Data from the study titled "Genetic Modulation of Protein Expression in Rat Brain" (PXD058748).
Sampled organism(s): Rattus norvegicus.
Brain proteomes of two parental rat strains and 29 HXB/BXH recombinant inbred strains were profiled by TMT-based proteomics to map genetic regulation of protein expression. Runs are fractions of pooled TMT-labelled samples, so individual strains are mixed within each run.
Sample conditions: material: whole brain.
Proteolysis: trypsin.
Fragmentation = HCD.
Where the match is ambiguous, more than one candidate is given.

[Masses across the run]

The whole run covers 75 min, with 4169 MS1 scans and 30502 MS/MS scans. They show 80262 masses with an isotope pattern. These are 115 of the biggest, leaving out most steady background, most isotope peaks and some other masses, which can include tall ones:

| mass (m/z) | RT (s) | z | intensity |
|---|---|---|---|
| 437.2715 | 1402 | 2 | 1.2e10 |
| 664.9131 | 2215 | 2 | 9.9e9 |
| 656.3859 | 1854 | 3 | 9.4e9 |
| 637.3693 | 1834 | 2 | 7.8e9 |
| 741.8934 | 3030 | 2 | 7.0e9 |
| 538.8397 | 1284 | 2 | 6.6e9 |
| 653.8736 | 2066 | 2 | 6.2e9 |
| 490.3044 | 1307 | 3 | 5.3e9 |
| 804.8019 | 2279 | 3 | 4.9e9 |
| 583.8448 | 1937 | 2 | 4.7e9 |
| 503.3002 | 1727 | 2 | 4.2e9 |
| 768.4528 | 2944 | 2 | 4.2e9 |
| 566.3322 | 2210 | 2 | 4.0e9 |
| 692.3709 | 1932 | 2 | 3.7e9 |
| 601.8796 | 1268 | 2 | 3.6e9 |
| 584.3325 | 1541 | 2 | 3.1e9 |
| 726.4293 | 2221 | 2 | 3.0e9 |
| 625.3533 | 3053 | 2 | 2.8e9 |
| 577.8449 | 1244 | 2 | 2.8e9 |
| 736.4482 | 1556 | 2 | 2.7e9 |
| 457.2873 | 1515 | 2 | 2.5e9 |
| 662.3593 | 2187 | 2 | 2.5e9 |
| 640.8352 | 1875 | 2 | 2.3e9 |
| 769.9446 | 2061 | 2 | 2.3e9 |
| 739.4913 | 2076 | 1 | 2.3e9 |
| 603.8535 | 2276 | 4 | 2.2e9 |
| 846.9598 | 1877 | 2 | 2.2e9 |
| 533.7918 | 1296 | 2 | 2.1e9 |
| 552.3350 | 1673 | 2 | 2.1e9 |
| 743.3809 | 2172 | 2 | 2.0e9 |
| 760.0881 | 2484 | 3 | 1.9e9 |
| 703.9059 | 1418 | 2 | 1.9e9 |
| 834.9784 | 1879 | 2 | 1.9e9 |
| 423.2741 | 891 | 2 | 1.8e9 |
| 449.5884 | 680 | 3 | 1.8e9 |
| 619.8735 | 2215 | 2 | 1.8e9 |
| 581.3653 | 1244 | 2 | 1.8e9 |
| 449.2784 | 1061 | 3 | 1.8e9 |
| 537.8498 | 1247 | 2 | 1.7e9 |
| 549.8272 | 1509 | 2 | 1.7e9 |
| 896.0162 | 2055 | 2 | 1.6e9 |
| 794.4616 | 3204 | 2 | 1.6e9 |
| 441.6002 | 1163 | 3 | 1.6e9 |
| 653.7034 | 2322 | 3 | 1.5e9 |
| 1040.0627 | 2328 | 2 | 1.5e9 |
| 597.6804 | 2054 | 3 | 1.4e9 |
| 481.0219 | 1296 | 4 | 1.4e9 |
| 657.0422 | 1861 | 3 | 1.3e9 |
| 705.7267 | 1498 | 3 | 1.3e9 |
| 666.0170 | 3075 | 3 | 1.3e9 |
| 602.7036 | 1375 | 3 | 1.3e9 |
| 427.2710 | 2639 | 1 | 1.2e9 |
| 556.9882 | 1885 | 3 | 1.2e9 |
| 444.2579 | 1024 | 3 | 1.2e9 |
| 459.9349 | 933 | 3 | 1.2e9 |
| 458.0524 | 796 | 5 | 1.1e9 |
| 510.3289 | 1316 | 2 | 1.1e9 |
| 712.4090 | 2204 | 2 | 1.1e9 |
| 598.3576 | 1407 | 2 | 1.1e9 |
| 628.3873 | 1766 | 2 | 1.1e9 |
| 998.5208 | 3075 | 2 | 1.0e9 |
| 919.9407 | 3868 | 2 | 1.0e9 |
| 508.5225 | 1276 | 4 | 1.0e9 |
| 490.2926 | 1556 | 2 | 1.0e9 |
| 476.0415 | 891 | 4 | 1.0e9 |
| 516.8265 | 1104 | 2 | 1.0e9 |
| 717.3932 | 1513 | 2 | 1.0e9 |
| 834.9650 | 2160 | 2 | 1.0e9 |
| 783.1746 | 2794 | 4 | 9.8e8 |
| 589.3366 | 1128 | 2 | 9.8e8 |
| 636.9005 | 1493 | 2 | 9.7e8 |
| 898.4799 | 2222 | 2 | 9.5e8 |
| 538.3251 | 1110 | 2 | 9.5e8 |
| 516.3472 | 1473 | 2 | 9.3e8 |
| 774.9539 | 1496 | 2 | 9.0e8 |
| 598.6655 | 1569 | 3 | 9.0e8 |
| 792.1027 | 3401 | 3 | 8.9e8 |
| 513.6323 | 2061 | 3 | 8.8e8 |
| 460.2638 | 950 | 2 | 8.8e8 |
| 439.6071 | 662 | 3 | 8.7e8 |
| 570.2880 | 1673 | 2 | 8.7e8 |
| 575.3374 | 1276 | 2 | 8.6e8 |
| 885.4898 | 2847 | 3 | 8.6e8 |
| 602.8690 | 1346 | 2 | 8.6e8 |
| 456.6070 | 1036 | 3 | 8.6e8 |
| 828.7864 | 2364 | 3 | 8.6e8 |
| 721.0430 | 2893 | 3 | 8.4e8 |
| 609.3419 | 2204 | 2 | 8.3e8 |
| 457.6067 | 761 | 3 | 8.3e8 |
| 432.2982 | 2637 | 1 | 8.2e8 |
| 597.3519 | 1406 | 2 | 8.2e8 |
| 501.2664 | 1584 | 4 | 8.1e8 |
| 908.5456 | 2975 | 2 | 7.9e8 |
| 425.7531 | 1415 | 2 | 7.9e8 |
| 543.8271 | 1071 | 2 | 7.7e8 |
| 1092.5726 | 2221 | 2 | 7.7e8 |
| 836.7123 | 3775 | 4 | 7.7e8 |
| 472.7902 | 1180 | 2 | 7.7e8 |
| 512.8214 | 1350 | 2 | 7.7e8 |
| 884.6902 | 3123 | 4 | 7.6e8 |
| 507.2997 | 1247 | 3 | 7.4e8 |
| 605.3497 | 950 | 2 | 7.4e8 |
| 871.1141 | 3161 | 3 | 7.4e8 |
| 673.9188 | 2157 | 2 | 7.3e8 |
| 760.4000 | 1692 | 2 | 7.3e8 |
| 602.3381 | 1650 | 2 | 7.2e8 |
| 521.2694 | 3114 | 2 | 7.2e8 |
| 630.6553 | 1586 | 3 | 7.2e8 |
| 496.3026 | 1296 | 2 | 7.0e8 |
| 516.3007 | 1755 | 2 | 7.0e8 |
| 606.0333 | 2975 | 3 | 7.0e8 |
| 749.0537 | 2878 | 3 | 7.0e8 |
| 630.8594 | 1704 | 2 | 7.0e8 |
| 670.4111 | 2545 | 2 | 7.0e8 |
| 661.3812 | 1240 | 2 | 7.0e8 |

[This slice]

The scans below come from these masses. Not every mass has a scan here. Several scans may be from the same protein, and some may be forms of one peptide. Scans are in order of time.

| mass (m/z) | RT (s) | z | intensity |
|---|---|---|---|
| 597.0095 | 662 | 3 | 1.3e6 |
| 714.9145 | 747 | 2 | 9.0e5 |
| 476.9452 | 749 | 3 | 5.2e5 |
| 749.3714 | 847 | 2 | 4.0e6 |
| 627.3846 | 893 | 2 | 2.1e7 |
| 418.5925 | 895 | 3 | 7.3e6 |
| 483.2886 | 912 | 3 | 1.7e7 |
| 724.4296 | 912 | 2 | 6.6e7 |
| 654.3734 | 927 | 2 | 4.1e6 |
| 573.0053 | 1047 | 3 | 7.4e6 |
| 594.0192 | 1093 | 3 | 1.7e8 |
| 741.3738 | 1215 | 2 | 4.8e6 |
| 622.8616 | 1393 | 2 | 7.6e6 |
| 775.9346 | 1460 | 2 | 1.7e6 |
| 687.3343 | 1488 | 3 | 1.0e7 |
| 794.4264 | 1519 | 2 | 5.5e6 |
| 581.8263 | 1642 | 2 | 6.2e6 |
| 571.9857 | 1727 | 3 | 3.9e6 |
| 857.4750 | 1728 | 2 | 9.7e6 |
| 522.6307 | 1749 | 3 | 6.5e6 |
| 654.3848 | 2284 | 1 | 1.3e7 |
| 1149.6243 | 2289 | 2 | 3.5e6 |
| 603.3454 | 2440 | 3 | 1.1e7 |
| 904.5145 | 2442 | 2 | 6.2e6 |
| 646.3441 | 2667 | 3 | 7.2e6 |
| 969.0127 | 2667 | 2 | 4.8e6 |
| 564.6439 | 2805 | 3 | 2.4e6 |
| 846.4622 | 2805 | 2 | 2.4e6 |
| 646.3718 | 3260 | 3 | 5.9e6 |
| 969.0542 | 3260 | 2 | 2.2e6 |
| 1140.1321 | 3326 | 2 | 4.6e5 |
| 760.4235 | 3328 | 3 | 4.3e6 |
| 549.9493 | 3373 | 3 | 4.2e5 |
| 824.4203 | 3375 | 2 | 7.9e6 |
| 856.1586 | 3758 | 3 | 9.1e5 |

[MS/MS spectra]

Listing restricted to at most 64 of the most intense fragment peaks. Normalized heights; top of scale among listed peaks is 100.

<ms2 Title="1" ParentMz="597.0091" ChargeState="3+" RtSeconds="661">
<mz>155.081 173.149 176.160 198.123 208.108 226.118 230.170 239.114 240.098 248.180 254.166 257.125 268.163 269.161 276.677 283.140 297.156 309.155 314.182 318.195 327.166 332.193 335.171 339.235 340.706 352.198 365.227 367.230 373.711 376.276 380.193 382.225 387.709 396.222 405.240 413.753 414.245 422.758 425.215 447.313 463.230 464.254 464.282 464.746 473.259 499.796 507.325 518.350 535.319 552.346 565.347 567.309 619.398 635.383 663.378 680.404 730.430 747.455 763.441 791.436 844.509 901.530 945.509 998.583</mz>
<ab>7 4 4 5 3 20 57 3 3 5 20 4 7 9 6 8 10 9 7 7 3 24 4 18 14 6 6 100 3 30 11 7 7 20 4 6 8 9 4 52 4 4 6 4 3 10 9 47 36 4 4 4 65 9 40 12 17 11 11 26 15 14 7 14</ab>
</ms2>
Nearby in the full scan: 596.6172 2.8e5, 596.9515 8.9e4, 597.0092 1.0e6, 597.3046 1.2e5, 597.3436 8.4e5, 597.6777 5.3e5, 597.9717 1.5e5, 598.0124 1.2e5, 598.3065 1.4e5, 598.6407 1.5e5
Fragment annotation:
* 376.276 = y1
* 447.313 = y2
* 518.350 = y3
* 619.398 = y4
* 747.455 = y5
* 844.509 = y6
* 422.758 = y6 2+
* 901.530 = y7
* 998.583 = y8
* 499.796 = y8 2+
* 367.230 = b1
* 464.282 = b2
* 535.319 = b3
* 268.163 = b3 2+
* 663.378 = b4
* 332.193 = b4 2+
* 791.436 = b5
* 396.222 = b5 2+
* 945.509 = b7
* 473.259 = b7 2+
* 730.430 = y5-NH3
* 365.227 = y5-H2O 2+
* 413.753 = y6-H2O 2+
* 414.245 = y6-NH3 2+
* 387.709 = b5-NH3 2+
* 464.254 = b7-H2O 2+
* 464.746 = b7-NH3 2+
* 339.235 = a1
* 507.325 = a3
* 635.383 = a4
* 763.441 = a5
* 155.081 = internal-PG
* 198.123 = internal-QP-CO
* 226.118 = internal-QP
* 257.125 = internal-QQ
* 283.140 = internal-QPG
* 297.156 = internal-PAQ
* 309.155 = internal-PQT-H2O
* 327.166 = internal-PQT
* 380.193 = internal-QPGP
* 425.215 = internal-PAQQ
* 230.170 = cleaved tag
Likeliest peptide: (tmt)-HPAQQPGPQTAAK(tmt) (confidence 99%)
From: Protein piccolo (Pclo, Q9JKS6)

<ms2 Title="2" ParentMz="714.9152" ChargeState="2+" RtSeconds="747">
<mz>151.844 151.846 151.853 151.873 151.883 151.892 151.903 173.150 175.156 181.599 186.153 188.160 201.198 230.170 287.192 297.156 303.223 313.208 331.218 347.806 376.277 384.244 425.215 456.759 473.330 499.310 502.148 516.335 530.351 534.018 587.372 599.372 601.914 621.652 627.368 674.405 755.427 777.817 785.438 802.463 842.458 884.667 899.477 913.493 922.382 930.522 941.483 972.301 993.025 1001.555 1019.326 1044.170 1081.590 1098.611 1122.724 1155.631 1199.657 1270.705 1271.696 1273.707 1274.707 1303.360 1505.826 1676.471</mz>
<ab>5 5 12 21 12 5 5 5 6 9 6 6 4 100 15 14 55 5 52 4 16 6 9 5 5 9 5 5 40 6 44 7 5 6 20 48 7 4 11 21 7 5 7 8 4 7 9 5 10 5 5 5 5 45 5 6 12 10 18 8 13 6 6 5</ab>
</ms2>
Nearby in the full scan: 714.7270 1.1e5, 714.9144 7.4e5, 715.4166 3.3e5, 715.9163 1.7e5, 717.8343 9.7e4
Fragment annotation:
* 376.277 = y1
* 530.351 = y3
* 587.372 = y4
* 674.405 = y5
* 802.463 = y6
* 930.522 = y7
* 1001.555 = y8
* 1098.611 = y9
* 331.218 = b1
* 499.310 = b3
* 627.368 = b4
* 755.427 = b5
* 842.458 = b6
* 899.477 = b7
* 785.438 = y6-NH3
* 913.493 = y7-NH3
* 456.759 = y7-H2O 2+
* 1081.590 = y9-NH3
* 303.223 = a1
* 599.372 = a4
* 297.156 = internal-PAQ
* 425.215 = internal-PAQQ
* 230.170 = cleaved tag
Likeliest peptide: (tmt)-TPAQQSGPGK(tmt) (confidence 99%)
From: Protein piccolo (Pclo, Q9JKS6)

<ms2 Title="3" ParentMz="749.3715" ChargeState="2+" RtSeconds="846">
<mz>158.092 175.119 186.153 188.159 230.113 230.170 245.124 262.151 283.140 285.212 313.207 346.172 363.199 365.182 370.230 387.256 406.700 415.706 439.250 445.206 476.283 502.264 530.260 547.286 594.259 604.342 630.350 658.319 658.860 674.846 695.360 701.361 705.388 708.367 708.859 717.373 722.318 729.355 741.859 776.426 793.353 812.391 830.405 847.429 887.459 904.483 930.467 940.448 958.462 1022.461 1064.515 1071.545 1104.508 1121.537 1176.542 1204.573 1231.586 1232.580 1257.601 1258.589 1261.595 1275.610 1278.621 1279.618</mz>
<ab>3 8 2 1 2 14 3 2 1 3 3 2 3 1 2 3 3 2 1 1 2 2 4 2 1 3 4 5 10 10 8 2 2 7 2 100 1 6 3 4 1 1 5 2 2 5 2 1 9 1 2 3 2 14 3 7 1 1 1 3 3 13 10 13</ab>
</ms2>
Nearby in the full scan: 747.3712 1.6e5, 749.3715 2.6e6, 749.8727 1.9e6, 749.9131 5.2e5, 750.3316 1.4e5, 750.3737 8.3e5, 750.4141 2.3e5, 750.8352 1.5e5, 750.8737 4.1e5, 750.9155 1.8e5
Fragment annotation:
* 175.119 = y1
* 262.151 = y2
* 363.199 = y3
* 476.283 = y4
* 604.342 = y5
* 705.388 = y6
* 776.426 = y7
* 904.483 = y8
* 1064.515 = y9
* 1121.537 = y10
* 594.259 = b3
* 722.318 = b4
* 793.353 = b5
* 1022.461 = b7
* 158.092 = y1-NH3
* 245.124 = y2-NH3
* 346.172 = y3-NH3
* 887.459 = y8-NH3
* 1104.508 = y10-NH3
* 370.230 = b2-CH4SO
* 530.260 = b3-CH4SO
* 658.319 = b4-CH4SO
* 729.355 = b5-CH4SO
* 830.405 = b6-CH4SO
* 958.462 = b7-CH4SO
* 1071.545 = b8-CH4SO
* 717.373 = prec-CH4SO 2+
* 230.170 = cleaved tag
Likeliest peptide: (tmt)-M(ox)GC(cam)QATQLTSR (confidence 99%)
From: Spectrin repeat containing nuclear envelope protein 1 (Syne1, A0ABK0LEP2)

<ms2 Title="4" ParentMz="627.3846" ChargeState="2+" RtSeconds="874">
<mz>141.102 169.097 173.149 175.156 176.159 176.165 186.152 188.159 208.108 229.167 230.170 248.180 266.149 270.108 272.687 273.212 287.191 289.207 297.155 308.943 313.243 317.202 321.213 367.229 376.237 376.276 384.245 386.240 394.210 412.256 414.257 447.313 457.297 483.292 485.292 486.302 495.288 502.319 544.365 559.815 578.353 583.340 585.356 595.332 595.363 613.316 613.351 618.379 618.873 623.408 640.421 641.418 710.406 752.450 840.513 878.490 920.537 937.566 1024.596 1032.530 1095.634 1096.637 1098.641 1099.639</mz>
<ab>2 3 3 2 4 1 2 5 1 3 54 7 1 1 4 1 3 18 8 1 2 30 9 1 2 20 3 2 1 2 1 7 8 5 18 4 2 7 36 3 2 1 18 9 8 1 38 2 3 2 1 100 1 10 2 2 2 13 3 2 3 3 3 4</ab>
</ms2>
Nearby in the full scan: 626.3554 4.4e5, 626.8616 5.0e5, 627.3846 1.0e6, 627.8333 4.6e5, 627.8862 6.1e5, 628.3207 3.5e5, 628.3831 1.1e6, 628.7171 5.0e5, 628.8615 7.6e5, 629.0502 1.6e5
Fragment annotation:
* 376.276 = y1
* 447.313 = y2
* 544.365 = y3
* 641.418 = y4
* 321.213 = y4 2+
* 840.513 = y6
* 937.566 = y7
* 317.202 = b1
* 414.257 = b2
* 485.292 = b3
* 613.351 = b4
* 710.406 = b5
* 878.490 = b7
* 623.408 = y4-H2O
* 752.450 = y5-NH3
* 920.537 = y7-NH3
* 289.207 = a1
* 457.297 = a3
* 585.356 = a4
* 618.379 = prec-H2O 2+
* 618.873 = prec-NH3 2+
* 141.102 = internal-PA-CO
* 169.097 = internal-PA
* 266.149 = internal-PPA
* 297.155 = internal-PAQ
* 394.210 = internal-PAQP
* 230.170 = cleaved tag
Likeliest peptide: (tmt)-SPAQPPAK(tmt) (confidence 99%)
From: Protein piccolo (Pclo, Q9JKS6)

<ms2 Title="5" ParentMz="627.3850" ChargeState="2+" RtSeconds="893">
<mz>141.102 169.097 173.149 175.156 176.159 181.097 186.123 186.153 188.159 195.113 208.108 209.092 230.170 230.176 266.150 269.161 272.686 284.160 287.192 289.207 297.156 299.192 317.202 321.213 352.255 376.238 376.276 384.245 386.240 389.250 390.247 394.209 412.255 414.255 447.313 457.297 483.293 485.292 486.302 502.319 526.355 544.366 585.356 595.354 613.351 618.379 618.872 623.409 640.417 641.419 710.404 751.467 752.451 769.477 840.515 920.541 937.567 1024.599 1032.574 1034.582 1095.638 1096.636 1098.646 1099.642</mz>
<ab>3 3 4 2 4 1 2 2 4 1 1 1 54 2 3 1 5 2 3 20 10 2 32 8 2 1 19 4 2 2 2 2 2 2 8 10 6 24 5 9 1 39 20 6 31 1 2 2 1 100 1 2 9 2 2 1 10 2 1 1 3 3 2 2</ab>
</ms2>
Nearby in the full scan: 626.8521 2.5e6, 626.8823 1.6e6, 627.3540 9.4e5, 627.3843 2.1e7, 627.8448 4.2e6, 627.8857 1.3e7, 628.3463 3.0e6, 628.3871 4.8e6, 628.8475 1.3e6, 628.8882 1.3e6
The same precursor as scan 4 and at about the same time. Shared peaks include that scan's b5, y1, y2, y3, y4, y4 2+, y6 and y7.
Fragment annotation:
* 376.276 = y1
* 447.313 = y2
* 544.366 = y3
* 641.419 = y4
* 321.213 = y4 2+
* 769.477 = y5
* 840.515 = y6
* 937.567 = y7
* 317.202 = b1
* 414.255 = b2
* 485.292 = b3
* 613.351 = b4
* 710.404 = b5
* 526.355 = y3-H2O
* 623.409 = y4-H2O
* 752.451 = y5-NH3
* 920.541 = y7-NH3
* 289.207 = a1
* 457.297 = a3
* 585.356 = a4
* 618.379 = prec-H2O 2+
* 618.872 = prec-NH3 2+
* 141.102 = internal-PA-CO
* 169.097 = internal-PA
* 195.113 = internal-PP
* 266.150 = internal-PPA
* 297.156 = internal-PAQ
* 394.209 = internal-PAQP
* 230.170 = cleaved tag
Likeliest peptide: (tmt)-SPAQPPAK(tmt) (confidence 99%)
From: Protein piccolo (Pclo, Q9JKS6)

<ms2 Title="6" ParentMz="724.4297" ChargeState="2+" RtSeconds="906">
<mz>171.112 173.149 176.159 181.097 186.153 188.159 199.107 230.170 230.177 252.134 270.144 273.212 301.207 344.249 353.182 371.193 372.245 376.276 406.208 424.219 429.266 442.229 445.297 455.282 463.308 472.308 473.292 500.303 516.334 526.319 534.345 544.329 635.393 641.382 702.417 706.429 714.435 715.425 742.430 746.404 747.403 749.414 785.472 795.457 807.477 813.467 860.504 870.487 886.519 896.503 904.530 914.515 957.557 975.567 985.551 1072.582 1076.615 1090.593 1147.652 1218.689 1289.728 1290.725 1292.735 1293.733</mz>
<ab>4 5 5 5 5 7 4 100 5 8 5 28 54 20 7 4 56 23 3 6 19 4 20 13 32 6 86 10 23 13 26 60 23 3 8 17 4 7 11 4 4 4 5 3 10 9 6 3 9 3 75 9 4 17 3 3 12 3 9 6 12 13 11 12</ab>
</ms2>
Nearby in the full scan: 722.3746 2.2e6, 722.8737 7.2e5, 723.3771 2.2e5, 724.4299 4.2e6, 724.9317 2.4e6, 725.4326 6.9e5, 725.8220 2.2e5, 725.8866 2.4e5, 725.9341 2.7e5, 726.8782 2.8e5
Fragment annotation:
* 376.276 = y1
* 463.308 = y2
* 534.345 = y3
* 635.393 = y4
* 706.429 = y5
* 807.477 = y6
* 904.530 = y7
* 975.567 = y8
* 1076.615 = y9
* 1147.652 = y10
* 301.207 = b1
* 372.245 = b2
* 473.292 = b3
* 544.329 = b4
* 641.382 = b5
* 742.430 = b6
* 813.467 = b7
* 914.515 = b8
* 985.551 = b9
* 1072.582 = b10
* 516.334 = y3-H2O
* 886.519 = y7-H2O
* 957.557 = y8-H2O
* 455.282 = b3-H2O
* 526.319 = b4-H2O
* 795.457 = b7-H2O
* 896.503 = b8-H2O
* 273.212 = a1
* 344.249 = a2
* 445.297 = a3
* 714.435 = a6
* 785.472 = a7
* 715.425 = prec-H2O 2+
* 171.112 = internal-PT-CO
* 181.097 = internal-PT-H2O
* 199.107 = internal-PT
* 252.134 = internal-TAP-H2O
* 270.144 = internal-TAP
* 371.193 = internal-TAPT
* 442.229 = internal-PTATA
* 230.170 = cleaved tag
Likeliest peptide: (tmt)-AATAPTATASK(tmt) (confidence 99%)
From: Protein piccolo (Pclo, Q9JKS6)

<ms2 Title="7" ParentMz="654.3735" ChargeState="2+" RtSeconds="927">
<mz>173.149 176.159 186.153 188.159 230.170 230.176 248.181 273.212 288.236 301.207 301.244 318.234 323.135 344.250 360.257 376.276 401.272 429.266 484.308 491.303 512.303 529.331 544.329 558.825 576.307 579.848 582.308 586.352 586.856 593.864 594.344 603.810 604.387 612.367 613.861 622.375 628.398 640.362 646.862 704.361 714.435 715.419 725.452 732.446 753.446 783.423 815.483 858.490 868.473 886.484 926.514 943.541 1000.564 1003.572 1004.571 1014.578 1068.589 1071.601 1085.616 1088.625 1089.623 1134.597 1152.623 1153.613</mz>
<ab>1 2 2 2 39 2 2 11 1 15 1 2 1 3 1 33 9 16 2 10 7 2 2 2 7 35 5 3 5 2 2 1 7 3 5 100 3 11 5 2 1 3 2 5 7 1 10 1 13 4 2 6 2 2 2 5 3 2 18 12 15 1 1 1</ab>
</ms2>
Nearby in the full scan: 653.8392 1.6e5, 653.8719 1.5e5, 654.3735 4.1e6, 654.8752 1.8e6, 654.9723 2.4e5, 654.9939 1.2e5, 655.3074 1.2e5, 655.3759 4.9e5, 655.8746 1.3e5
Fragment annotation:
* 376.276 = y1
* 491.303 = y2
* 604.387 = y3
* 732.446 = y4
* 301.207 = b1
* 429.266 = b2
* 576.307 = b3
* 704.361 = b4
* 714.435 = y4-H2O
* 715.419 = y4-NH3
* 815.483 = y5-CH4SO
* 943.541 = y6-CH4SO
* 512.303 = b3-CH4SO
* 640.362 = b4-CH4SO
* 753.446 = b5-CH4SO
* 868.473 = b6-CH4SO
* 273.212 = a1
* 401.272 = a2
* 622.375 = prec-CH4SO 2+
* 230.170 = cleaved tag
Likeliest peptide: (tmt)-AQM(ox)QLDK(tmt) (confidence 60%) or (tmt)-AQM(ox)QIDK(tmt) (confidence 35%)
These differ only by I and L, which have the same mass.
From: Beclin-1 (Becn1, Q91XJ1)

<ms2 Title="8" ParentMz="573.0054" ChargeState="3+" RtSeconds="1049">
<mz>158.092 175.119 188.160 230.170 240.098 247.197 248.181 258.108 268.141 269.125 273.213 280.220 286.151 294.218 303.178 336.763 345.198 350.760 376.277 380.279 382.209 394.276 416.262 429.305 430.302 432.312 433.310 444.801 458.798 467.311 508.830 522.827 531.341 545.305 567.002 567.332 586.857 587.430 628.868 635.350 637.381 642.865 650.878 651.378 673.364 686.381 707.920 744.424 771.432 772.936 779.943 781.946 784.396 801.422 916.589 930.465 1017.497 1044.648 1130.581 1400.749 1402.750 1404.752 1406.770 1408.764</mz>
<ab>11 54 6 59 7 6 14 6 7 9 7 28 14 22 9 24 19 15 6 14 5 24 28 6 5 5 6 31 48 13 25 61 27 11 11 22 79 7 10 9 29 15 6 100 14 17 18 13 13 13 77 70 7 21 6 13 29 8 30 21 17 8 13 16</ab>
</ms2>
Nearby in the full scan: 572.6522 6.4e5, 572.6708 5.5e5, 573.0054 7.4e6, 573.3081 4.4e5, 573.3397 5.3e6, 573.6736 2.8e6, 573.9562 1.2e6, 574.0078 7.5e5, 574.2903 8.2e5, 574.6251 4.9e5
Fragment annotation:
* 175.119 = y1
* 303.178 = y2
* 416.262 = y3
* 545.305 = y4
* 673.364 = y5
* 801.422 = y6
* 930.465 = y7
* 1017.497 = y8
* 1130.581 = y9
* 587.430 = b1
* 294.218 = b1 2+
* 350.760 = b2 2+
* 394.276 = b3 2+
* 916.589 = b4
* 458.798 = b4 2+
* 1044.648 = b5
* 522.827 = b5 2+
* 586.857 = b6 2+
* 651.378 = b7 2+
* 707.920 = b8 2+
* 158.092 = y1-NH3
* 286.151 = y2-NH3
* 784.396 = y6-NH3
* 642.865 = b7-NH3 2+
* 567.002 = prec-H2O 3+
* 567.332 = prec-NH3 3+
* 240.098 = internal-EQ-H2O
* 258.108 = internal-EQ
* 230.170 = cleaved tag
Likeliest peptide: (tmt)-K(tmt)LSEQQELQR (confidence 99%)
From: Spectrin repeat containing nuclear envelope protein 1 (Syne1, A0ABK0LEP2)

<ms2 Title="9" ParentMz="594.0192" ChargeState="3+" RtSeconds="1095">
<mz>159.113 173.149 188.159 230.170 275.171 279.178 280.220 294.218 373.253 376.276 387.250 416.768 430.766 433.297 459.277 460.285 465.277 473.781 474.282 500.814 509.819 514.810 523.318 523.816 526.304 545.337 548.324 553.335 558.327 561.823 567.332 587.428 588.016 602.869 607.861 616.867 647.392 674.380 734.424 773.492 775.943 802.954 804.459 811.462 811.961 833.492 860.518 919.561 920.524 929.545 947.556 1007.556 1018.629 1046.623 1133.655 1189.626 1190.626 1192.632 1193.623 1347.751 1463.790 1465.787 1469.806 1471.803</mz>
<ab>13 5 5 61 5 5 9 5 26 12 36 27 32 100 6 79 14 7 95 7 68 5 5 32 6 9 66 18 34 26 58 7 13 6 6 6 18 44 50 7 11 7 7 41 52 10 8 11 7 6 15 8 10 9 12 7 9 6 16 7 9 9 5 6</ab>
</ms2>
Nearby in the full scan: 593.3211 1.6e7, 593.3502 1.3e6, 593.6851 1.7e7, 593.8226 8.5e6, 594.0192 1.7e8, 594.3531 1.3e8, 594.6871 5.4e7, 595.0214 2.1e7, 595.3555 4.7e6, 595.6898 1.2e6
Fragment annotation:
* 376.276 = y1
* 433.297 = y2
* 548.324 = y3
* 647.392 = y4
* 734.424 = y5
* 833.492 = y6
* 920.524 = y7
* 1007.556 = y8
* 1193.623 = y10
* 587.428 = b1
* 294.218 = b1 2+
* 773.492 = b3
* 387.250 = b3 2+
* 860.518 = b4
* 430.766 = b4 2+
* 947.556 = b5
* 474.282 = b5 2+
* 1046.623 = b6
* 523.816 = b6 2+
* 1133.655 = b7
* 567.332 = b7 2+
* 616.867 = b8 2+
* 1347.751 = b9
* 674.380 = b9 2+
* 929.545 = b5-H2O
* 465.277 = b5-H2O 2+
* 514.810 = b6-H2O 2+
* 558.327 = b7-H2O 2+
* 607.861 = b8-H2O 2+
* 919.561 = a5
* 1018.629 = a6
* 588.016 = prec-H2O 3+
* 230.170 = cleaved tag
Likeliest peptide: (tmt)-K(tmt)GESSVSVDGK(tmt) (confidence 99%)
From: AP-3 complex subunit delta-1 (Ap3d1, F7F0K5)

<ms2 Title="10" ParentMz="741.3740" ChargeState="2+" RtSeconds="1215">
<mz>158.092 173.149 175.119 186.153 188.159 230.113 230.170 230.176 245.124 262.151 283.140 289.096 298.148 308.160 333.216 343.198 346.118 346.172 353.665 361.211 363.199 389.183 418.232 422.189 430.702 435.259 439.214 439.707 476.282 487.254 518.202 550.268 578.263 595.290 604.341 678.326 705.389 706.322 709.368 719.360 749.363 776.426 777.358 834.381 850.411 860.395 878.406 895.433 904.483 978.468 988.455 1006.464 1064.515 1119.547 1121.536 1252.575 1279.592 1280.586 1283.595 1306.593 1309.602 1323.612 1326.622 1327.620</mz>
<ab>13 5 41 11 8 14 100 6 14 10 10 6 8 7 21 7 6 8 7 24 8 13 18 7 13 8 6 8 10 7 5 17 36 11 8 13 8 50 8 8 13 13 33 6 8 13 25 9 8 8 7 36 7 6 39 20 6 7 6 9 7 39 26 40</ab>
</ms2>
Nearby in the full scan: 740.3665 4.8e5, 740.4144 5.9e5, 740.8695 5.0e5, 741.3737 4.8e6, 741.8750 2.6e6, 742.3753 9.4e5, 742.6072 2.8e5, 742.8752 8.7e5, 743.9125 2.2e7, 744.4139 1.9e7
Compared with scan 3, the neutral mass is about 15.99 Da lighter. Shared peaks include that scan's y3, y4, y5, y6, y7, y8, y9 and y10. Moved by the same mass: scan 3's b3 to 578.263, b4 to 706.322, b5 to 777.358, b7 to 1006.464.
Fragment annotation:
* 175.119 = y1
* 262.151 = y2
* 363.199 = y3
* 476.282 = y4
* 604.341 = y5
* 705.389 = y6
* 776.426 = y7
* 904.483 = y8
* 1064.515 = y9
* 1121.536 = y10
* 361.211 = b1
* 418.232 = b2
* 578.263 = b3
* 706.322 = b4
* 777.358 = b5
* 878.406 = b6
* 1006.464 = b7
* 1119.547 = b8
* 158.092 = y1-NH3
* 245.124 = y2-NH3
* 346.172 = y3-NH3
* 860.395 = b6-H2O
* 988.455 = b7-H2O
* 333.216 = a1
* 550.268 = a3
* 678.326 = a4
* 749.363 = a5
* 850.411 = a6
* 978.468 = a7
* 230.113 = internal-TQ
* 289.096 = internal-C(cam)Q
* 343.198 = internal-TQL
* 346.118 = internal-GC(cam)Q
* 230.170 = cleaved tag
Likeliest peptide: (tmt)-MGC(cam)QATQLTSR (confidence 99%)
From: Spectrin repeat containing nuclear envelope protein 1 (Syne1, A0ABK0LEP2)

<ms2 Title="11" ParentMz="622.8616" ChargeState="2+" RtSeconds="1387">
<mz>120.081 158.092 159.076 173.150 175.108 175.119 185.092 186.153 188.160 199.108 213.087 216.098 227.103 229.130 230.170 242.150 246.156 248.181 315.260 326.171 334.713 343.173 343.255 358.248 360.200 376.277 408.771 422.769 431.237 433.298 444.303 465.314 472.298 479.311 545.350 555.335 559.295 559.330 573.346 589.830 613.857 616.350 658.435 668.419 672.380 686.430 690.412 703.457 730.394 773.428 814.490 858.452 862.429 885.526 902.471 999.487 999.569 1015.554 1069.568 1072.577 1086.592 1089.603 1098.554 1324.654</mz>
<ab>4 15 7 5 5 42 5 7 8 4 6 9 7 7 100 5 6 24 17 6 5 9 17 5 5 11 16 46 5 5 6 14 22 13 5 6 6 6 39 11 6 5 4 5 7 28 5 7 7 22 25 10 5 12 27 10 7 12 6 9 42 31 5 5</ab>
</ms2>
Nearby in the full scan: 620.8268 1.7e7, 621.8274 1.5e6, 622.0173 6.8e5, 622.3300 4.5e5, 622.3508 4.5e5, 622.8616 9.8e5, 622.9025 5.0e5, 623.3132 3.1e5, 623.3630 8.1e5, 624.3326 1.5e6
Fragment annotation:
* 175.119 = y1
* 246.156 = y2
* 360.200 = y3
* 431.237 = y4
* 559.295 = y5
* 672.380 = y6
* 773.428 = y7
* 902.471 = y8
* 343.255 = b1
* 472.298 = b2
* 573.346 = b3
* 686.430 = b4
* 814.490 = b5
* 885.526 = b6
* 999.569 = b7
* 158.092 = y1-NH3
* 229.130 = y2-NH3
* 343.173 = y3-NH3
* 555.335 = b3-H2O
* 668.419 = b4-H2O
* 315.260 = a1
* 444.303 = a2
* 545.350 = a3
* 658.435 = a4
* 613.857 = prec-H2O 2+
* 242.150 = internal-LQ
* 230.170 = cleaved tag
Likeliest peptide: (tmt)-IETLQANAR (confidence 99%)
From: GRIP and coiled-coil domain-containing protein 2 (Gcc2, D3ZZL9)

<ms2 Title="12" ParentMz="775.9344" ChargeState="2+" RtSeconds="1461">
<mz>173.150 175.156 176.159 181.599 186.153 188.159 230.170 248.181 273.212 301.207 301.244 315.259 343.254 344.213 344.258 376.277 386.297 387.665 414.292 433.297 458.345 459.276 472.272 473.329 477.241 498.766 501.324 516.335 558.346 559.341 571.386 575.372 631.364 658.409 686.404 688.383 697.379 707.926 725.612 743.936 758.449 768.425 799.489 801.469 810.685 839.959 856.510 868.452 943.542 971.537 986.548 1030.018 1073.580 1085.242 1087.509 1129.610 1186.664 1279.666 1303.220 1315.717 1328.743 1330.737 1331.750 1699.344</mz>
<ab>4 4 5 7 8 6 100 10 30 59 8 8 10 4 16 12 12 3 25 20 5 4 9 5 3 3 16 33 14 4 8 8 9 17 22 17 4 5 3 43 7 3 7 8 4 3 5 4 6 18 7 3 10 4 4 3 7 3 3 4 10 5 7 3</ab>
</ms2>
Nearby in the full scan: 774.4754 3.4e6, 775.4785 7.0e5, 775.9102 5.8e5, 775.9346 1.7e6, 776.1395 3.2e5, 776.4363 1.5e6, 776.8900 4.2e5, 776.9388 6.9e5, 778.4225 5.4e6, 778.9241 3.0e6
Fragment annotation:
* 376.277 = y1
* 433.297 = y2
* 301.207 = b1
* 414.292 = b2
* 501.324 = b3
* 558.346 = b4
* 686.404 = b5
* 799.489 = b6
* 856.510 = b7
* 971.537 = b8
* 516.335 = y3-CH4SO
* 631.364 = y4-CH4SO
* 688.383 = y5-CH4SO
* 801.469 = y6-CH4SO
* 986.548 = y8-CH4SO
* 1073.580 = y9-CH4SO
* 1186.664 = y10-CH4SO
* 273.212 = a1
* 386.297 = a2
* 473.329 = a3
* 658.409 = a5
* 943.542 = a8
* 743.936 = prec-CH4SO 2+
* 230.170 = cleaved tag
Likeliest peptide: (tmt)-AISGQLGDM(ox)GK(tmt) (confidence 99%)
From: Protein piccolo (Pclo, Q9JKS6)

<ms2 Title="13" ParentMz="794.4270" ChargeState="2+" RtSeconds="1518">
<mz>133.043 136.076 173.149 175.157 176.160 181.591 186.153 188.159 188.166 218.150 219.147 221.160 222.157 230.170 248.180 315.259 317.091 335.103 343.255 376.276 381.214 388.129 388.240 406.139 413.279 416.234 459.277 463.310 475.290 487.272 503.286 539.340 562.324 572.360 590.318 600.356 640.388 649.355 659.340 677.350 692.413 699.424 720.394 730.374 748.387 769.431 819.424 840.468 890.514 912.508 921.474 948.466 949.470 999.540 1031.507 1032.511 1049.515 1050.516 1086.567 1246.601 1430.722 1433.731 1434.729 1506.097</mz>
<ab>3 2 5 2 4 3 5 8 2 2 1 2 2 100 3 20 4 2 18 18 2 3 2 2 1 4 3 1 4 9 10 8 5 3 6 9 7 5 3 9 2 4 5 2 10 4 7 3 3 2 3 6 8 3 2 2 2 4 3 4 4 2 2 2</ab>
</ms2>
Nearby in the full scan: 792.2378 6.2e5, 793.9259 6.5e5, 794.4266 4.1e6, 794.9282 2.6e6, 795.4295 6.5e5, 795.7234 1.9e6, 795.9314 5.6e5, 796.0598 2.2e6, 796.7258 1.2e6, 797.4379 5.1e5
Fragment annotation:
* 376.276 = y1
* 539.340 = y2
* 640.388 = y3
* 769.431 = y4
* 840.468 = y5
* 343.255 = b1
* 503.286 = b2
* 590.318 = b3
* 677.350 = b4
* 748.387 = b5
* 819.424 = b6
* 948.466 = b7
* 1049.515 = b8
* 659.340 = b4-H2O
* 730.374 = b5-H2O
* 1031.507 = b8-H2O
* 315.259 = a1
* 475.290 = a2
* 562.324 = a3
* 649.355 = a4
* 720.394 = a5
* 317.091 = internal-C(cam)SS-H2O
* 335.103 = internal-C(cam)SS
* 406.139 = internal-C(cam)SSA
* 133.043 = imm C(cam)
* 136.076 = imm Y
* 230.170 = cleaved tag
* 1032.511 = b8-H2O M+1
Likeliest peptide: (tmt)-IC(cam)SSAAETYK(tmt) (confidence 99%)
From: Spectrin repeat containing nuclear envelope protein 1 (Syne1, A0ABK0LEP2)

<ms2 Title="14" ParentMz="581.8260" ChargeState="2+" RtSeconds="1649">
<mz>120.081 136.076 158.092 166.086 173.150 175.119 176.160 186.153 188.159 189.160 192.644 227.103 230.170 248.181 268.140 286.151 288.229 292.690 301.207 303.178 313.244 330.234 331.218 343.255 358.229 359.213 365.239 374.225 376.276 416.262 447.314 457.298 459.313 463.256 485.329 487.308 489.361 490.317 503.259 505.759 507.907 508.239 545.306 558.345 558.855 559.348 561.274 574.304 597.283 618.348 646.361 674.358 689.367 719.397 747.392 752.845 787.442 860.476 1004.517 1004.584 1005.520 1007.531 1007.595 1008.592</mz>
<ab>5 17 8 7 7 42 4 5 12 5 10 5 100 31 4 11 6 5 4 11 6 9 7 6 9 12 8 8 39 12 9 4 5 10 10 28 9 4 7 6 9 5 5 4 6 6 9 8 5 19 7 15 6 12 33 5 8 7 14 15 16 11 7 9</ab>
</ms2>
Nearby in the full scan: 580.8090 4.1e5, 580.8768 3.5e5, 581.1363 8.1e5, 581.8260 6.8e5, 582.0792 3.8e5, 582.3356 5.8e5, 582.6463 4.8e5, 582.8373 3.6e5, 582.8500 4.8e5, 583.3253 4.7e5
Fragment annotation:
* 175.119 = y1
* 303.178 = y2
* 416.262 = y3
* 545.306 = y4
* 374.225 = b2
* 487.308 = b3
* 618.348 = b4
* 747.392 = b5
* 860.476 = b6
* 158.092 = y1-NH3
* 286.151 = y2-NH3
* 459.313 = a3
* 719.397 = a5
* 230.170 = cleaved tag
Likeliest peptide: (tmt)-GSLMELQR (confidence 90%)
From: Spectrin repeat containing nuclear envelope protein 1 (Syne1, A0ABK0LEP2)

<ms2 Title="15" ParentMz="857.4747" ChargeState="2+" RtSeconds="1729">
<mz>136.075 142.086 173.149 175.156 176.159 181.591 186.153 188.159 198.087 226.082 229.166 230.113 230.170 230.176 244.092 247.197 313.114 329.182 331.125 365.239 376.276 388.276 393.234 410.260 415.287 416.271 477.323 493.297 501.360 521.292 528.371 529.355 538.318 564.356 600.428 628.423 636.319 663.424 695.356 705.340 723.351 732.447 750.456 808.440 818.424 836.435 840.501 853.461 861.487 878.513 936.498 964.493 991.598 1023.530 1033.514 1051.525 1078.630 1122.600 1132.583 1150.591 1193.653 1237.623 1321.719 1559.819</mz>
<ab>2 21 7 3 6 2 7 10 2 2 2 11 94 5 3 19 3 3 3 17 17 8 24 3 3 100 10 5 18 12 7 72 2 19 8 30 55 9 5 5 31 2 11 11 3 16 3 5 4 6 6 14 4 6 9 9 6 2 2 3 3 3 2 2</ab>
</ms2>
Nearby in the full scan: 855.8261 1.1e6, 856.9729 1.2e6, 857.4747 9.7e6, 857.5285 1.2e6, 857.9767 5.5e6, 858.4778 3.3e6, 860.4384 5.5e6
Fragment annotation:
* 376.276 = y1
* 477.323 = y2
* 564.356 = y3
* 663.424 = y4
* 750.456 = y5
* 878.513 = y6
* 991.598 = y7
* 1078.630 = y8
* 1193.653 = y9
* 1321.719 = y10
* 393.234 = b1
* 521.292 = b2
* 636.319 = b3
* 723.351 = b4
* 836.435 = b5
* 964.493 = b6
* 1051.525 = b7
* 1150.591 = b8
* 1237.623 = b9
* 732.447 = y5-H2O
* 861.487 = y6-NH3
* 705.340 = b4-H2O
* 818.424 = b5-H2O
* 1033.514 = b7-H2O
* 1132.583 = b8-H2O
* 365.239 = a1
* 493.297 = a2
* 695.356 = a4
* 808.440 = a5
* 936.498 = a6
* 1023.530 = a7
* 1122.600 = a8
* 313.114 = internal-QDS-H2O
* 329.182 = internal-SLQ
* 331.125 = internal-QDS
* 136.075 = imm Y
* 230.170 = cleaved tag
Likeliest peptide: (tmt)-YQDSLQSVSTK(tmt) (confidence 99%)
From: Spectrin repeat containing nuclear envelope protein 1 (Syne1, A0ABK0LEP2)

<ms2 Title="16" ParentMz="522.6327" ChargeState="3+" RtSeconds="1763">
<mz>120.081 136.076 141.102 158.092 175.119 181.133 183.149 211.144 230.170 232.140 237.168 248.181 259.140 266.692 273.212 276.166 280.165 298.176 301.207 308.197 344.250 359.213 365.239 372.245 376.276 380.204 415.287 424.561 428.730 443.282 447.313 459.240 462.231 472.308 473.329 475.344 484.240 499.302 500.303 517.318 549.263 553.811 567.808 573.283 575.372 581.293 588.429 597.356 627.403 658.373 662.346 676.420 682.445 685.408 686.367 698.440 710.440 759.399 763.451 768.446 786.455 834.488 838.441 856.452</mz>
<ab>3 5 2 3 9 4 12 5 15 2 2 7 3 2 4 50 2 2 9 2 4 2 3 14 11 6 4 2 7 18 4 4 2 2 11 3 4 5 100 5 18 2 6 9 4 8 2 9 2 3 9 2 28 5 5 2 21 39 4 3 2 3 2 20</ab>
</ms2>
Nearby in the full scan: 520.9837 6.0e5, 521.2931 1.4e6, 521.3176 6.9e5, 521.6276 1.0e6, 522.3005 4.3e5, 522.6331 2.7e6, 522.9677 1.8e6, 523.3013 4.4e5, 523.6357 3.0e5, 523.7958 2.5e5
Fragment annotation:
* 175.119 = y1
* 276.166 = y2
* 462.231 = y4
* 549.263 = y5
* 662.346 = y6
* 759.399 = y7
* 380.204 = y7 2+
* 856.452 = y8
* 428.730 = y8 2+
* 301.207 = b1
* 372.245 = b2
* 443.282 = b3
* 500.303 = b4
* 597.356 = b5
* 710.440 = b6
* 158.092 = y1-NH3
* 259.140 = y2-NH3
* 838.441 = y8-H2O
* 273.212 = a1
* 344.250 = a2
* 415.287 = a3
* 472.308 = a4
* 682.445 = a6
* 183.149 = internal-PL-CO
* 211.144 = internal-PL
* 280.165 = internal-PIS-H2O
* 298.176 = internal-PIS
* 308.197 = internal-PLP
* 484.240 = internal-PISAD
* 581.293 = internal-PPISAD
* 230.170 = cleaved tag
Likeliest peptide: (tmt)-AAAGPLPPISADTR (confidence 99%)
From: Protein piccolo (Pclo, Q9JKS6)

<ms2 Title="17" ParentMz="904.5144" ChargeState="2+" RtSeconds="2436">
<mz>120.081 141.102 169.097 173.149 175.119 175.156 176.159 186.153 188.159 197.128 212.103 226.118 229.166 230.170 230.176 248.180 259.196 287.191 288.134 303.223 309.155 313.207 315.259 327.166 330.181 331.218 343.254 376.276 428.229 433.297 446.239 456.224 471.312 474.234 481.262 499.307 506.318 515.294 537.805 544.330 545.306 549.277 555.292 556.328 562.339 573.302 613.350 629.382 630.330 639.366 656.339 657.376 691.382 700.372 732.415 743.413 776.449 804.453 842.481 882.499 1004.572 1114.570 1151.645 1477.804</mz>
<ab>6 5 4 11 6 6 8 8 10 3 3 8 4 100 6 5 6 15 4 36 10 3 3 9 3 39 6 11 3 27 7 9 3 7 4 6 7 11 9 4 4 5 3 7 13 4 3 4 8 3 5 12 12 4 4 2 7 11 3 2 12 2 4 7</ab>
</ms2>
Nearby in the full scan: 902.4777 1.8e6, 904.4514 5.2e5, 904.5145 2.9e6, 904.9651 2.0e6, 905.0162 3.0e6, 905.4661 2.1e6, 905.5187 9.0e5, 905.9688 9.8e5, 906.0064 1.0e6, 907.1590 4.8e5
Fragment annotation:
* 376.276 = y1
* 433.297 = y2
* 562.339 = y3
* 691.382 = y4
* 1151.645 = y8
* 1477.804 = y12
* 331.218 = b1
* 499.307 = b3
* 556.328 = b4
* 657.376 = b5
* 544.330 = y3-H2O
* 639.366 = b5-H2O
* 303.223 = a1
* 471.312 = a3
* 629.382 = a5
* 226.118 = internal-PAG
* 327.166 = internal-PAGT
* 474.234 = internal-PAGTF
* 573.302 = internal-PAGTFV
* 120.081 = imm F
* 230.170 = cleaved tag
Likeliest peptide: (tmt)-TPAGTFVTLEEGK(tmt) (confidence 99%)
From: Nicotinamide phosphoribosyltransferase (Nampt, Q80Z29)

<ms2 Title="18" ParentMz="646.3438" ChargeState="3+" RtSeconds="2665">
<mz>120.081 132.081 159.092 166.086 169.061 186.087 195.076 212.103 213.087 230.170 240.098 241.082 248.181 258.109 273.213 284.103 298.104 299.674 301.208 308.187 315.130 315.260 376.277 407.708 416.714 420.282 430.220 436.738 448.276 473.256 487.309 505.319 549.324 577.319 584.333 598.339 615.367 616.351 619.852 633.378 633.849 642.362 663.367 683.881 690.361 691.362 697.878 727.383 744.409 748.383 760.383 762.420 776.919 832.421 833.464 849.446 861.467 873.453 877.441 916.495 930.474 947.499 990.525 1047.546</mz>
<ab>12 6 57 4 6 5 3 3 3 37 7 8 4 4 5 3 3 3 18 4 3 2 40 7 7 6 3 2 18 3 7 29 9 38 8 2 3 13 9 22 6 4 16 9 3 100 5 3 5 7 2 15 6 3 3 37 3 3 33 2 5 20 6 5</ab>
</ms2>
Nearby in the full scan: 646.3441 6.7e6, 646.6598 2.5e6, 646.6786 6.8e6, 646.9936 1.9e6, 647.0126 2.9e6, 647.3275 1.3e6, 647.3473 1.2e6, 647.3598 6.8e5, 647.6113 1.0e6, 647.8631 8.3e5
Fragment annotation:
* 376.277 = y1
* 505.319 = y2
* 633.378 = y3
* 762.420 = y4
* 947.499 = y6
* 301.208 = b1
* 448.276 = b2
* 577.319 = b3
* 691.362 = b4
* 877.441 = b5
* 990.525 = b6
* 1047.546 = b7
* 487.309 = y2-H2O
* 615.367 = y3-H2O
* 616.351 = y3-NH3
* 308.187 = y3-H2O 2+
* 744.409 = y4-H2O
* 873.453 = y5-NH3
* 436.738 = y5-H2O 2+
* 930.474 = y6-NH3
* 273.213 = a1
* 420.282 = a2
* 549.324 = a3
* 663.367 = a4
* 849.446 = a5
* 186.087 = internal-GQ
* 240.098 = internal-QE-H2O
* 258.109 = internal-QE
* 315.130 = internal-GQE
* 120.081 = imm F
* 159.092 = imm W
* 230.170 = cleaved tag
Likeliest peptide: (tmt)-AFENWLGQEQEK(tmt) (confidence 99%)
From: Spectrin repeat containing nuclear envelope protein 1 (Syne1, A0ABK0LEP2)

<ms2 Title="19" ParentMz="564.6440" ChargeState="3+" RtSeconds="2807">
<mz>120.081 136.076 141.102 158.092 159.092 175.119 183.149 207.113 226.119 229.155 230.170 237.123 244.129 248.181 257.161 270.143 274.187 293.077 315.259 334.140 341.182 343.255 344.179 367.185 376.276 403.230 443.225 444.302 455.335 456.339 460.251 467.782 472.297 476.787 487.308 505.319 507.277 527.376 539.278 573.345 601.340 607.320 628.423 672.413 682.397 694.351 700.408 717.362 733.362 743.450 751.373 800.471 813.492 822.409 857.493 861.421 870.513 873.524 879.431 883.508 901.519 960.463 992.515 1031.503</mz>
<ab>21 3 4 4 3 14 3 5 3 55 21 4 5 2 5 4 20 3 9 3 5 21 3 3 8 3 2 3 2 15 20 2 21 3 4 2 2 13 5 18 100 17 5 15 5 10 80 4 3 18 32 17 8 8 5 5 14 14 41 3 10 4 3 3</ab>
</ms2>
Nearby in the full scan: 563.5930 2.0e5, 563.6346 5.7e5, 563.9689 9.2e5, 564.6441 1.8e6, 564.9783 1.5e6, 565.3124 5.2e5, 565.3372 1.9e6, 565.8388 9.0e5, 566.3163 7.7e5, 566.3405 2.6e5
Fragment annotation:
* 175.119 = y1
* 274.187 = y2
* 403.230 = y3
* 460.251 = y4
* 607.320 = y5
* 694.351 = y6
* 751.373 = y7
* 822.409 = y8
* 879.431 = y9
* 992.515 = y10
* 343.255 = b1
* 472.297 = b2
* 601.340 = b3
* 700.408 = b4
* 813.492 = b5
* 870.513 = b6
* 158.092 = y1-NH3
* 257.161 = y2-NH3
* 443.225 = y4-NH3
* 733.362 = y7-H2O
* 367.185 = y7-H2O 2+
* 861.421 = y9-H2O
* 682.397 = b4-H2O
* 315.259 = a1
* 444.302 = a2
* 573.345 = a3
* 672.413 = a4
* 334.140 = internal-FGE
* 120.081 = imm F
* 230.170 = cleaved tag
Likeliest peptide: (tmt)-IEEVIGAGSFGEVR (confidence 99%)
From: Ephrin type-B receptor 6 (Ephb6, P0C0K7)

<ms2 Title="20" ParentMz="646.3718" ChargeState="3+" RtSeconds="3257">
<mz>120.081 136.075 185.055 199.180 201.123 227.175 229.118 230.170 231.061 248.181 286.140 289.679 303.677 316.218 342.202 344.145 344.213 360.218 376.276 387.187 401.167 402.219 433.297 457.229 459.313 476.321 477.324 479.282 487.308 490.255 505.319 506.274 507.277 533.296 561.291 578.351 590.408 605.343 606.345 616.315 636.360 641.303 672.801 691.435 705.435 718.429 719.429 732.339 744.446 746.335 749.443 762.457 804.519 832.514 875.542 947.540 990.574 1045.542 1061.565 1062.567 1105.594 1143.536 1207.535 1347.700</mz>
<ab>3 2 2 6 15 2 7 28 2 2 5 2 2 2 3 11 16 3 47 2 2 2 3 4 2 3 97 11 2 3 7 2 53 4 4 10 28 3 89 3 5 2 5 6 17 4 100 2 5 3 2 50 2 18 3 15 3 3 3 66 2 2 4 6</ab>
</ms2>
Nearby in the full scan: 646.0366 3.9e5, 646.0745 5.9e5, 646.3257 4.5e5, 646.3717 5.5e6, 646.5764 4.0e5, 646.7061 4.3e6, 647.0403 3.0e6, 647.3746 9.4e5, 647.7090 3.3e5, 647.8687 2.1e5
Fragment annotation:
* 376.276 = y1
* 477.324 = y2
* 590.408 = y3
* 705.435 = y4
* 762.457 = y5
* 875.542 = y6
* 990.574 = y7
* 1105.594 = y8
* 344.213 = b1
* 507.277 = b2
* 606.345 = b3
* 719.429 = b4
* 832.514 = b5
* 947.540 = b6
* 1062.567 = b7
* 1347.700 = b10
* 459.313 = y2-H2O
* 744.446 = y5-H2O
* 490.255 = b2-NH3
* 1045.542 = b7-NH3
* 316.218 = a1
* 479.282 = a2
* 578.351 = a3
* 691.435 = a4
* 804.519 = a5
* 199.180 = internal-LI-CO
* 201.123 = internal-ID-CO
* 227.175 = internal-LI
* 229.118 = internal-ID
* 231.061 = internal-DD
* 286.140 = internal-DIG
* 342.202 = internal-LID
* 344.145 = internal-IDD
* 387.187 = internal-GDIT
* 401.167 = internal-DDIG
* 457.229 = internal-LIDD
* 136.075 = imm Y
* 230.170 = cleaved tag
Likeliest peptide: (tmt)-NYVLIDDIGDITK(tmt) (confidence 99%)
From: Protein piccolo (Pclo, Q9JKS6)

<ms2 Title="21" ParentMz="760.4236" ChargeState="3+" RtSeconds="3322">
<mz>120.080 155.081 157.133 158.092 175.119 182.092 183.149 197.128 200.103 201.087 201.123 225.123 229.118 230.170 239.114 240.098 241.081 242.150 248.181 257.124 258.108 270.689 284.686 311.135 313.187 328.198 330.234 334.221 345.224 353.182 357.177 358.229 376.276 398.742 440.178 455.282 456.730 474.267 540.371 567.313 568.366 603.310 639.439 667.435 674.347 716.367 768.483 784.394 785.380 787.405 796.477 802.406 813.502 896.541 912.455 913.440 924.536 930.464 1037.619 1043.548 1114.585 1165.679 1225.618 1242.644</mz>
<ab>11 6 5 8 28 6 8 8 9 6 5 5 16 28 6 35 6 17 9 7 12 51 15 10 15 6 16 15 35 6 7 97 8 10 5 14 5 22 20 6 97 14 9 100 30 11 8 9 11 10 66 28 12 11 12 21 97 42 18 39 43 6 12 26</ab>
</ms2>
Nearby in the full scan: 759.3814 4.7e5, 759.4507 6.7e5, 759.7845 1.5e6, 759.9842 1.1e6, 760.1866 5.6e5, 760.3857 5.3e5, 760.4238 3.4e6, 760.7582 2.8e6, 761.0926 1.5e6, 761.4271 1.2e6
Fragment annotation:
* 175.119 = y1
* 345.224 = y3
* 474.267 = y4
* 603.310 = y5
* 674.347 = y6
* 802.406 = y7
* 930.464 = y8
* 1043.548 = y9
* 1114.585 = y10
* 1242.644 = y11
* 358.229 = b1
* 455.282 = b2
* 568.366 = b3
* 667.435 = b4
* 796.477 = b5
* 924.536 = b6
* 1037.619 = b7
* 1165.679 = b8
* 158.092 = y1-NH3
* 328.198 = y3-NH3
* 784.394 = y7-H2O
* 785.380 = y7-NH3
* 912.455 = y8-H2O
* 913.440 = y8-NH3
* 456.730 = y8-H2O 2+
* 1225.618 = y11-NH3
* 330.234 = a1
* 540.371 = a3
* 639.439 = a4
* 768.483 = a5
* 896.541 = a6
* 200.103 = internal-QA
* 201.087 = internal-AE
* 201.123 = internal-VE-CO
* 229.118 = internal-VE
* 240.098 = internal-EQ-H2O
* 242.150 = internal-QI
* 257.124 = internal-QQ
* 258.108 = internal-EQ
* 313.187 = internal-IQA
* 357.177 = internal-VEQ
* 567.313 = internal-PIVEQ
* 230.170 = cleaved tag
Likeliest peptide: (tmt)-QPIVEQIQAIQQAEEGLR (confidence 99%)
From: Spectrin repeat containing nuclear envelope protein 1 (Syne1, A0ABK0LEP2)

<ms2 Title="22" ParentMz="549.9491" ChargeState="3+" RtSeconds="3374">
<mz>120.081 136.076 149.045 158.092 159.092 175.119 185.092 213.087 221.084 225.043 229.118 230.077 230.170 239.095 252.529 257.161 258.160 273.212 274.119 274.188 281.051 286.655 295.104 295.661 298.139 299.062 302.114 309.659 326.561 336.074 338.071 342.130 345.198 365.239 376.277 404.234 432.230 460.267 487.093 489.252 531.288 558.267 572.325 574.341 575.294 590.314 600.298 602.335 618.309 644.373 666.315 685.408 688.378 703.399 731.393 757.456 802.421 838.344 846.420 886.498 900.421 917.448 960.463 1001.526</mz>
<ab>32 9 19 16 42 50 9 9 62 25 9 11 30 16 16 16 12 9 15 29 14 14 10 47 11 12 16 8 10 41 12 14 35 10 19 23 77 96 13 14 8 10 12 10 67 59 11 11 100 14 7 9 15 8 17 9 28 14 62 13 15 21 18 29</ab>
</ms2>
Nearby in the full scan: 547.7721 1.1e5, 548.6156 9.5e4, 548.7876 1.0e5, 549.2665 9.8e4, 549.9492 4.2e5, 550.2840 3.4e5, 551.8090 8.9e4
Fragment annotation:
* 175.119 = y1
* 274.188 = y2
* 460.267 = y3
* 575.294 = y4
* 688.378 = y5
* 802.421 = y6
* 917.448 = y7
* 345.198 = b1
* 432.230 = b2
* 618.309 = b3
* 731.393 = b4
* 846.420 = b5
* 960.463 = b6
* 158.092 = y1-NH3
* 257.161 = y2-NH3
* 558.267 = y4-NH3
* 900.421 = y7-NH3
* 600.298 = b3-H2O
* 404.234 = a2
* 590.314 = a3
* 703.399 = a4
* 229.118 = internal-LD
* 230.077 = internal-DN
* 274.119 = internal-SW
* 302.114 = internal-DW
* 159.092 = imm W
* 230.170 = cleaved tag
Likeliest peptide: (tmt)-DSWLDNIDWVR (confidence 99%)
From: CD2 antigen cytoplasmic tail-binding protein 2 (Cd2bp2, F7FJA7)

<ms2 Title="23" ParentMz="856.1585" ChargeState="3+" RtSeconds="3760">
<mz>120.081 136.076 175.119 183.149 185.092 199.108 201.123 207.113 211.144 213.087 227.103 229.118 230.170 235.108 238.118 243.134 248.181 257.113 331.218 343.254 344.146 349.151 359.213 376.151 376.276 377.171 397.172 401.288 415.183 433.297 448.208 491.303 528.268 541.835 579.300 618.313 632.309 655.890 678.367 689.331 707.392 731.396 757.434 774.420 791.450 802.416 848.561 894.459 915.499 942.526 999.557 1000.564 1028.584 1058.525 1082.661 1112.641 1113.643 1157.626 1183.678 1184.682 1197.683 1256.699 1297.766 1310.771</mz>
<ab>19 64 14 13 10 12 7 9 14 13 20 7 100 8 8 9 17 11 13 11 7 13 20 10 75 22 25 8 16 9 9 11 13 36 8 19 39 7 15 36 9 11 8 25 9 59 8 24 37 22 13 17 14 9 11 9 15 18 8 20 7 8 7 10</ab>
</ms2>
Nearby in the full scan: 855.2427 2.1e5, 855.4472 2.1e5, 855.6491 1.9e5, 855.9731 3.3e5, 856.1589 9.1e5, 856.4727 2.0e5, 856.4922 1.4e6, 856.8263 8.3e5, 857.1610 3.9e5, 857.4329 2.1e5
Fragment annotation:
* 376.276 = y1
* 491.303 = y2
* 848.561 = y3
* 1082.661 = y5
* 541.835 = y5 2+
* 1197.683 = y6
* 1310.771 = y7
* 655.890 = y7 2+
* 359.213 = b1
* 632.309 = b4
* 689.331 = b5
* 802.416 = b6
* 915.499 = b7
* 1028.584 = b8
* 1157.626 = b9
* 1256.699 = b10
* 331.218 = a1
* 774.420 = a6
* 201.123 = internal-EV-CO
* 207.113 = internal-AY-CO
* 229.118 = internal-EV
* 235.108 = internal-AY
* 243.134 = internal-LE
* 707.392 = internal-DAYK(tmt)
* 136.076 = imm Y
* 230.170 = cleaved tag
Likeliest peptide: (tmt)-ETGDGIILEVLDAYK(tmt)DK(tmt) (confidence 99%)
From: Protein piccolo (Pclo, Q9JKS6)

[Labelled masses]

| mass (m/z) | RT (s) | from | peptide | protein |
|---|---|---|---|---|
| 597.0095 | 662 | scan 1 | (tmt)-HPAQQPGPQTAAK(tmt) | Pclo |
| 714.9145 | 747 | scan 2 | (tmt)-TPAQQSGPGK(tmt) | Pclo |
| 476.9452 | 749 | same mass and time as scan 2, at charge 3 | (tmt)-TPAQQSGPGK(tmt) | Pclo |
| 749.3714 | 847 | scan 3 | (tmt)-M(ox)GC(cam)QATQLTSR | Syne1 |
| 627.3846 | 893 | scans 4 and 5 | (tmt)-SPAQPPAK(tmt) | Pclo |
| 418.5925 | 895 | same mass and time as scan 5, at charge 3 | (tmt)-SPAQPPAK(tmt) | Pclo |
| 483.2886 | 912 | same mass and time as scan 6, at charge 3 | (tmt)-AATAPTATASK(tmt) | Pclo |
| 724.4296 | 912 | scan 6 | (tmt)-AATAPTATASK(tmt) | Pclo |
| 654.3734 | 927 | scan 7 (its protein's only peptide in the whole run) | (tmt)-AQM(ox)QLDK(tmt) (I or L uncertain) | Becn1 (rests on one peptide) |
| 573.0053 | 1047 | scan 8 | (tmt)-K(tmt)LSEQQELQR | Syne1 |
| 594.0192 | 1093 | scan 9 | (tmt)-K(tmt)GESSVSVDGK(tmt) | Ap3d1 |
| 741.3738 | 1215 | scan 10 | (tmt)-MGC(cam)QATQLTSR | Syne1 |
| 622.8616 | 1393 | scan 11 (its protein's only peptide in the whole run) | (tmt)-IETLQANAR | Gcc2 (rests on one peptide) |
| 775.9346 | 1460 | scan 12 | (tmt)-AISGQLGDM(ox)GK(tmt) | Pclo |
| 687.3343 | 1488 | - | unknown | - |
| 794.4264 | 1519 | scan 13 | (tmt)-IC(cam)SSAAETYK(tmt) | Syne1 |
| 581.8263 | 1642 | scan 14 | (tmt)-GSLMELQR | Syne1 |
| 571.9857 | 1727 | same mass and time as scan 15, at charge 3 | (tmt)-YQDSLQSVSTK(tmt) | Syne1 |
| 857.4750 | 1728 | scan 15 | (tmt)-YQDSLQSVSTK(tmt) | Syne1 |
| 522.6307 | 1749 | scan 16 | (tmt)-AAAGPLPPISADTR | Pclo |
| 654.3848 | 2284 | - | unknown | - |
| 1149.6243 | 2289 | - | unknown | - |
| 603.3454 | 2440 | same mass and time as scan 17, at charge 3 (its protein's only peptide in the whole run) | (tmt)-TPAGTFVTLEEGK(tmt) | Nampt (rests on one peptide) |
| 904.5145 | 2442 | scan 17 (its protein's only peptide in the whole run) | (tmt)-TPAGTFVTLEEGK(tmt) | Nampt (rests on one peptide) |
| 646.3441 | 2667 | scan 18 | (tmt)-AFENWLGQEQEK(tmt) | Syne1 |
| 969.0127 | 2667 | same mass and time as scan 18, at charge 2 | (tmt)-AFENWLGQEQEK(tmt) | Syne1 |
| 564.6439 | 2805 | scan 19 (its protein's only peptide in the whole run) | (tmt)-IEEVIGAGSFGEVR | Ephb6 (rests on one peptide) |
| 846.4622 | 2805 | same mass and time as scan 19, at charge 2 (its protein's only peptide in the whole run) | (tmt)-IEEVIGAGSFGEVR | Ephb6 (rests on one peptide) |
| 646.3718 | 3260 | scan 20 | (tmt)-NYVLIDDIGDITK(tmt) | Pclo |
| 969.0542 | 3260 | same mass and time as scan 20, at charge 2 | (tmt)-NYVLIDDIGDITK(tmt) | Pclo |
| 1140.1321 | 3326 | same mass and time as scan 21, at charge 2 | (tmt)-QPIVEQIQAIQQAEEGLR | Syne1 |
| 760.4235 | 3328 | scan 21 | (tmt)-QPIVEQIQAIQQAEEGLR | Syne1 |
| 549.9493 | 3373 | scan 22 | (tmt)-DSWLDNIDWVR | Cd2bp2 |
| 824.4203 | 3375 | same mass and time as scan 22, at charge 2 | (tmt)-DSWLDNIDWVR | Cd2bp2 |
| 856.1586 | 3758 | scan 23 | (tmt)-ETGDGIILEVLDAYK(tmt)DK(tmt) | Pclo |

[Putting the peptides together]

- Scans 1, 2, 4, 5, 6, 12, 16, 20 and 23: 8 peptides of Protein piccolo (Pclo, Q9JKS6). These scans cover residues 301-308, 356-368, 375-384, 598-608, 1065-1075, 2252-2268, 3991-4003 and 4322-4335 of its 5085 residues.
- Scans 3, 8, 10, 13, 14, 15, 18 and 21: 7 peptides of Spectrin repeat containing nuclear envelope protein 1 (Syne1, A0ABK0LEP2). These scans cover residues 1569-1578, 3491-3502, 3663-3673, 5971-5981, 6177-6184, 6520-6537 and 7928-7937 of its 8820 residues.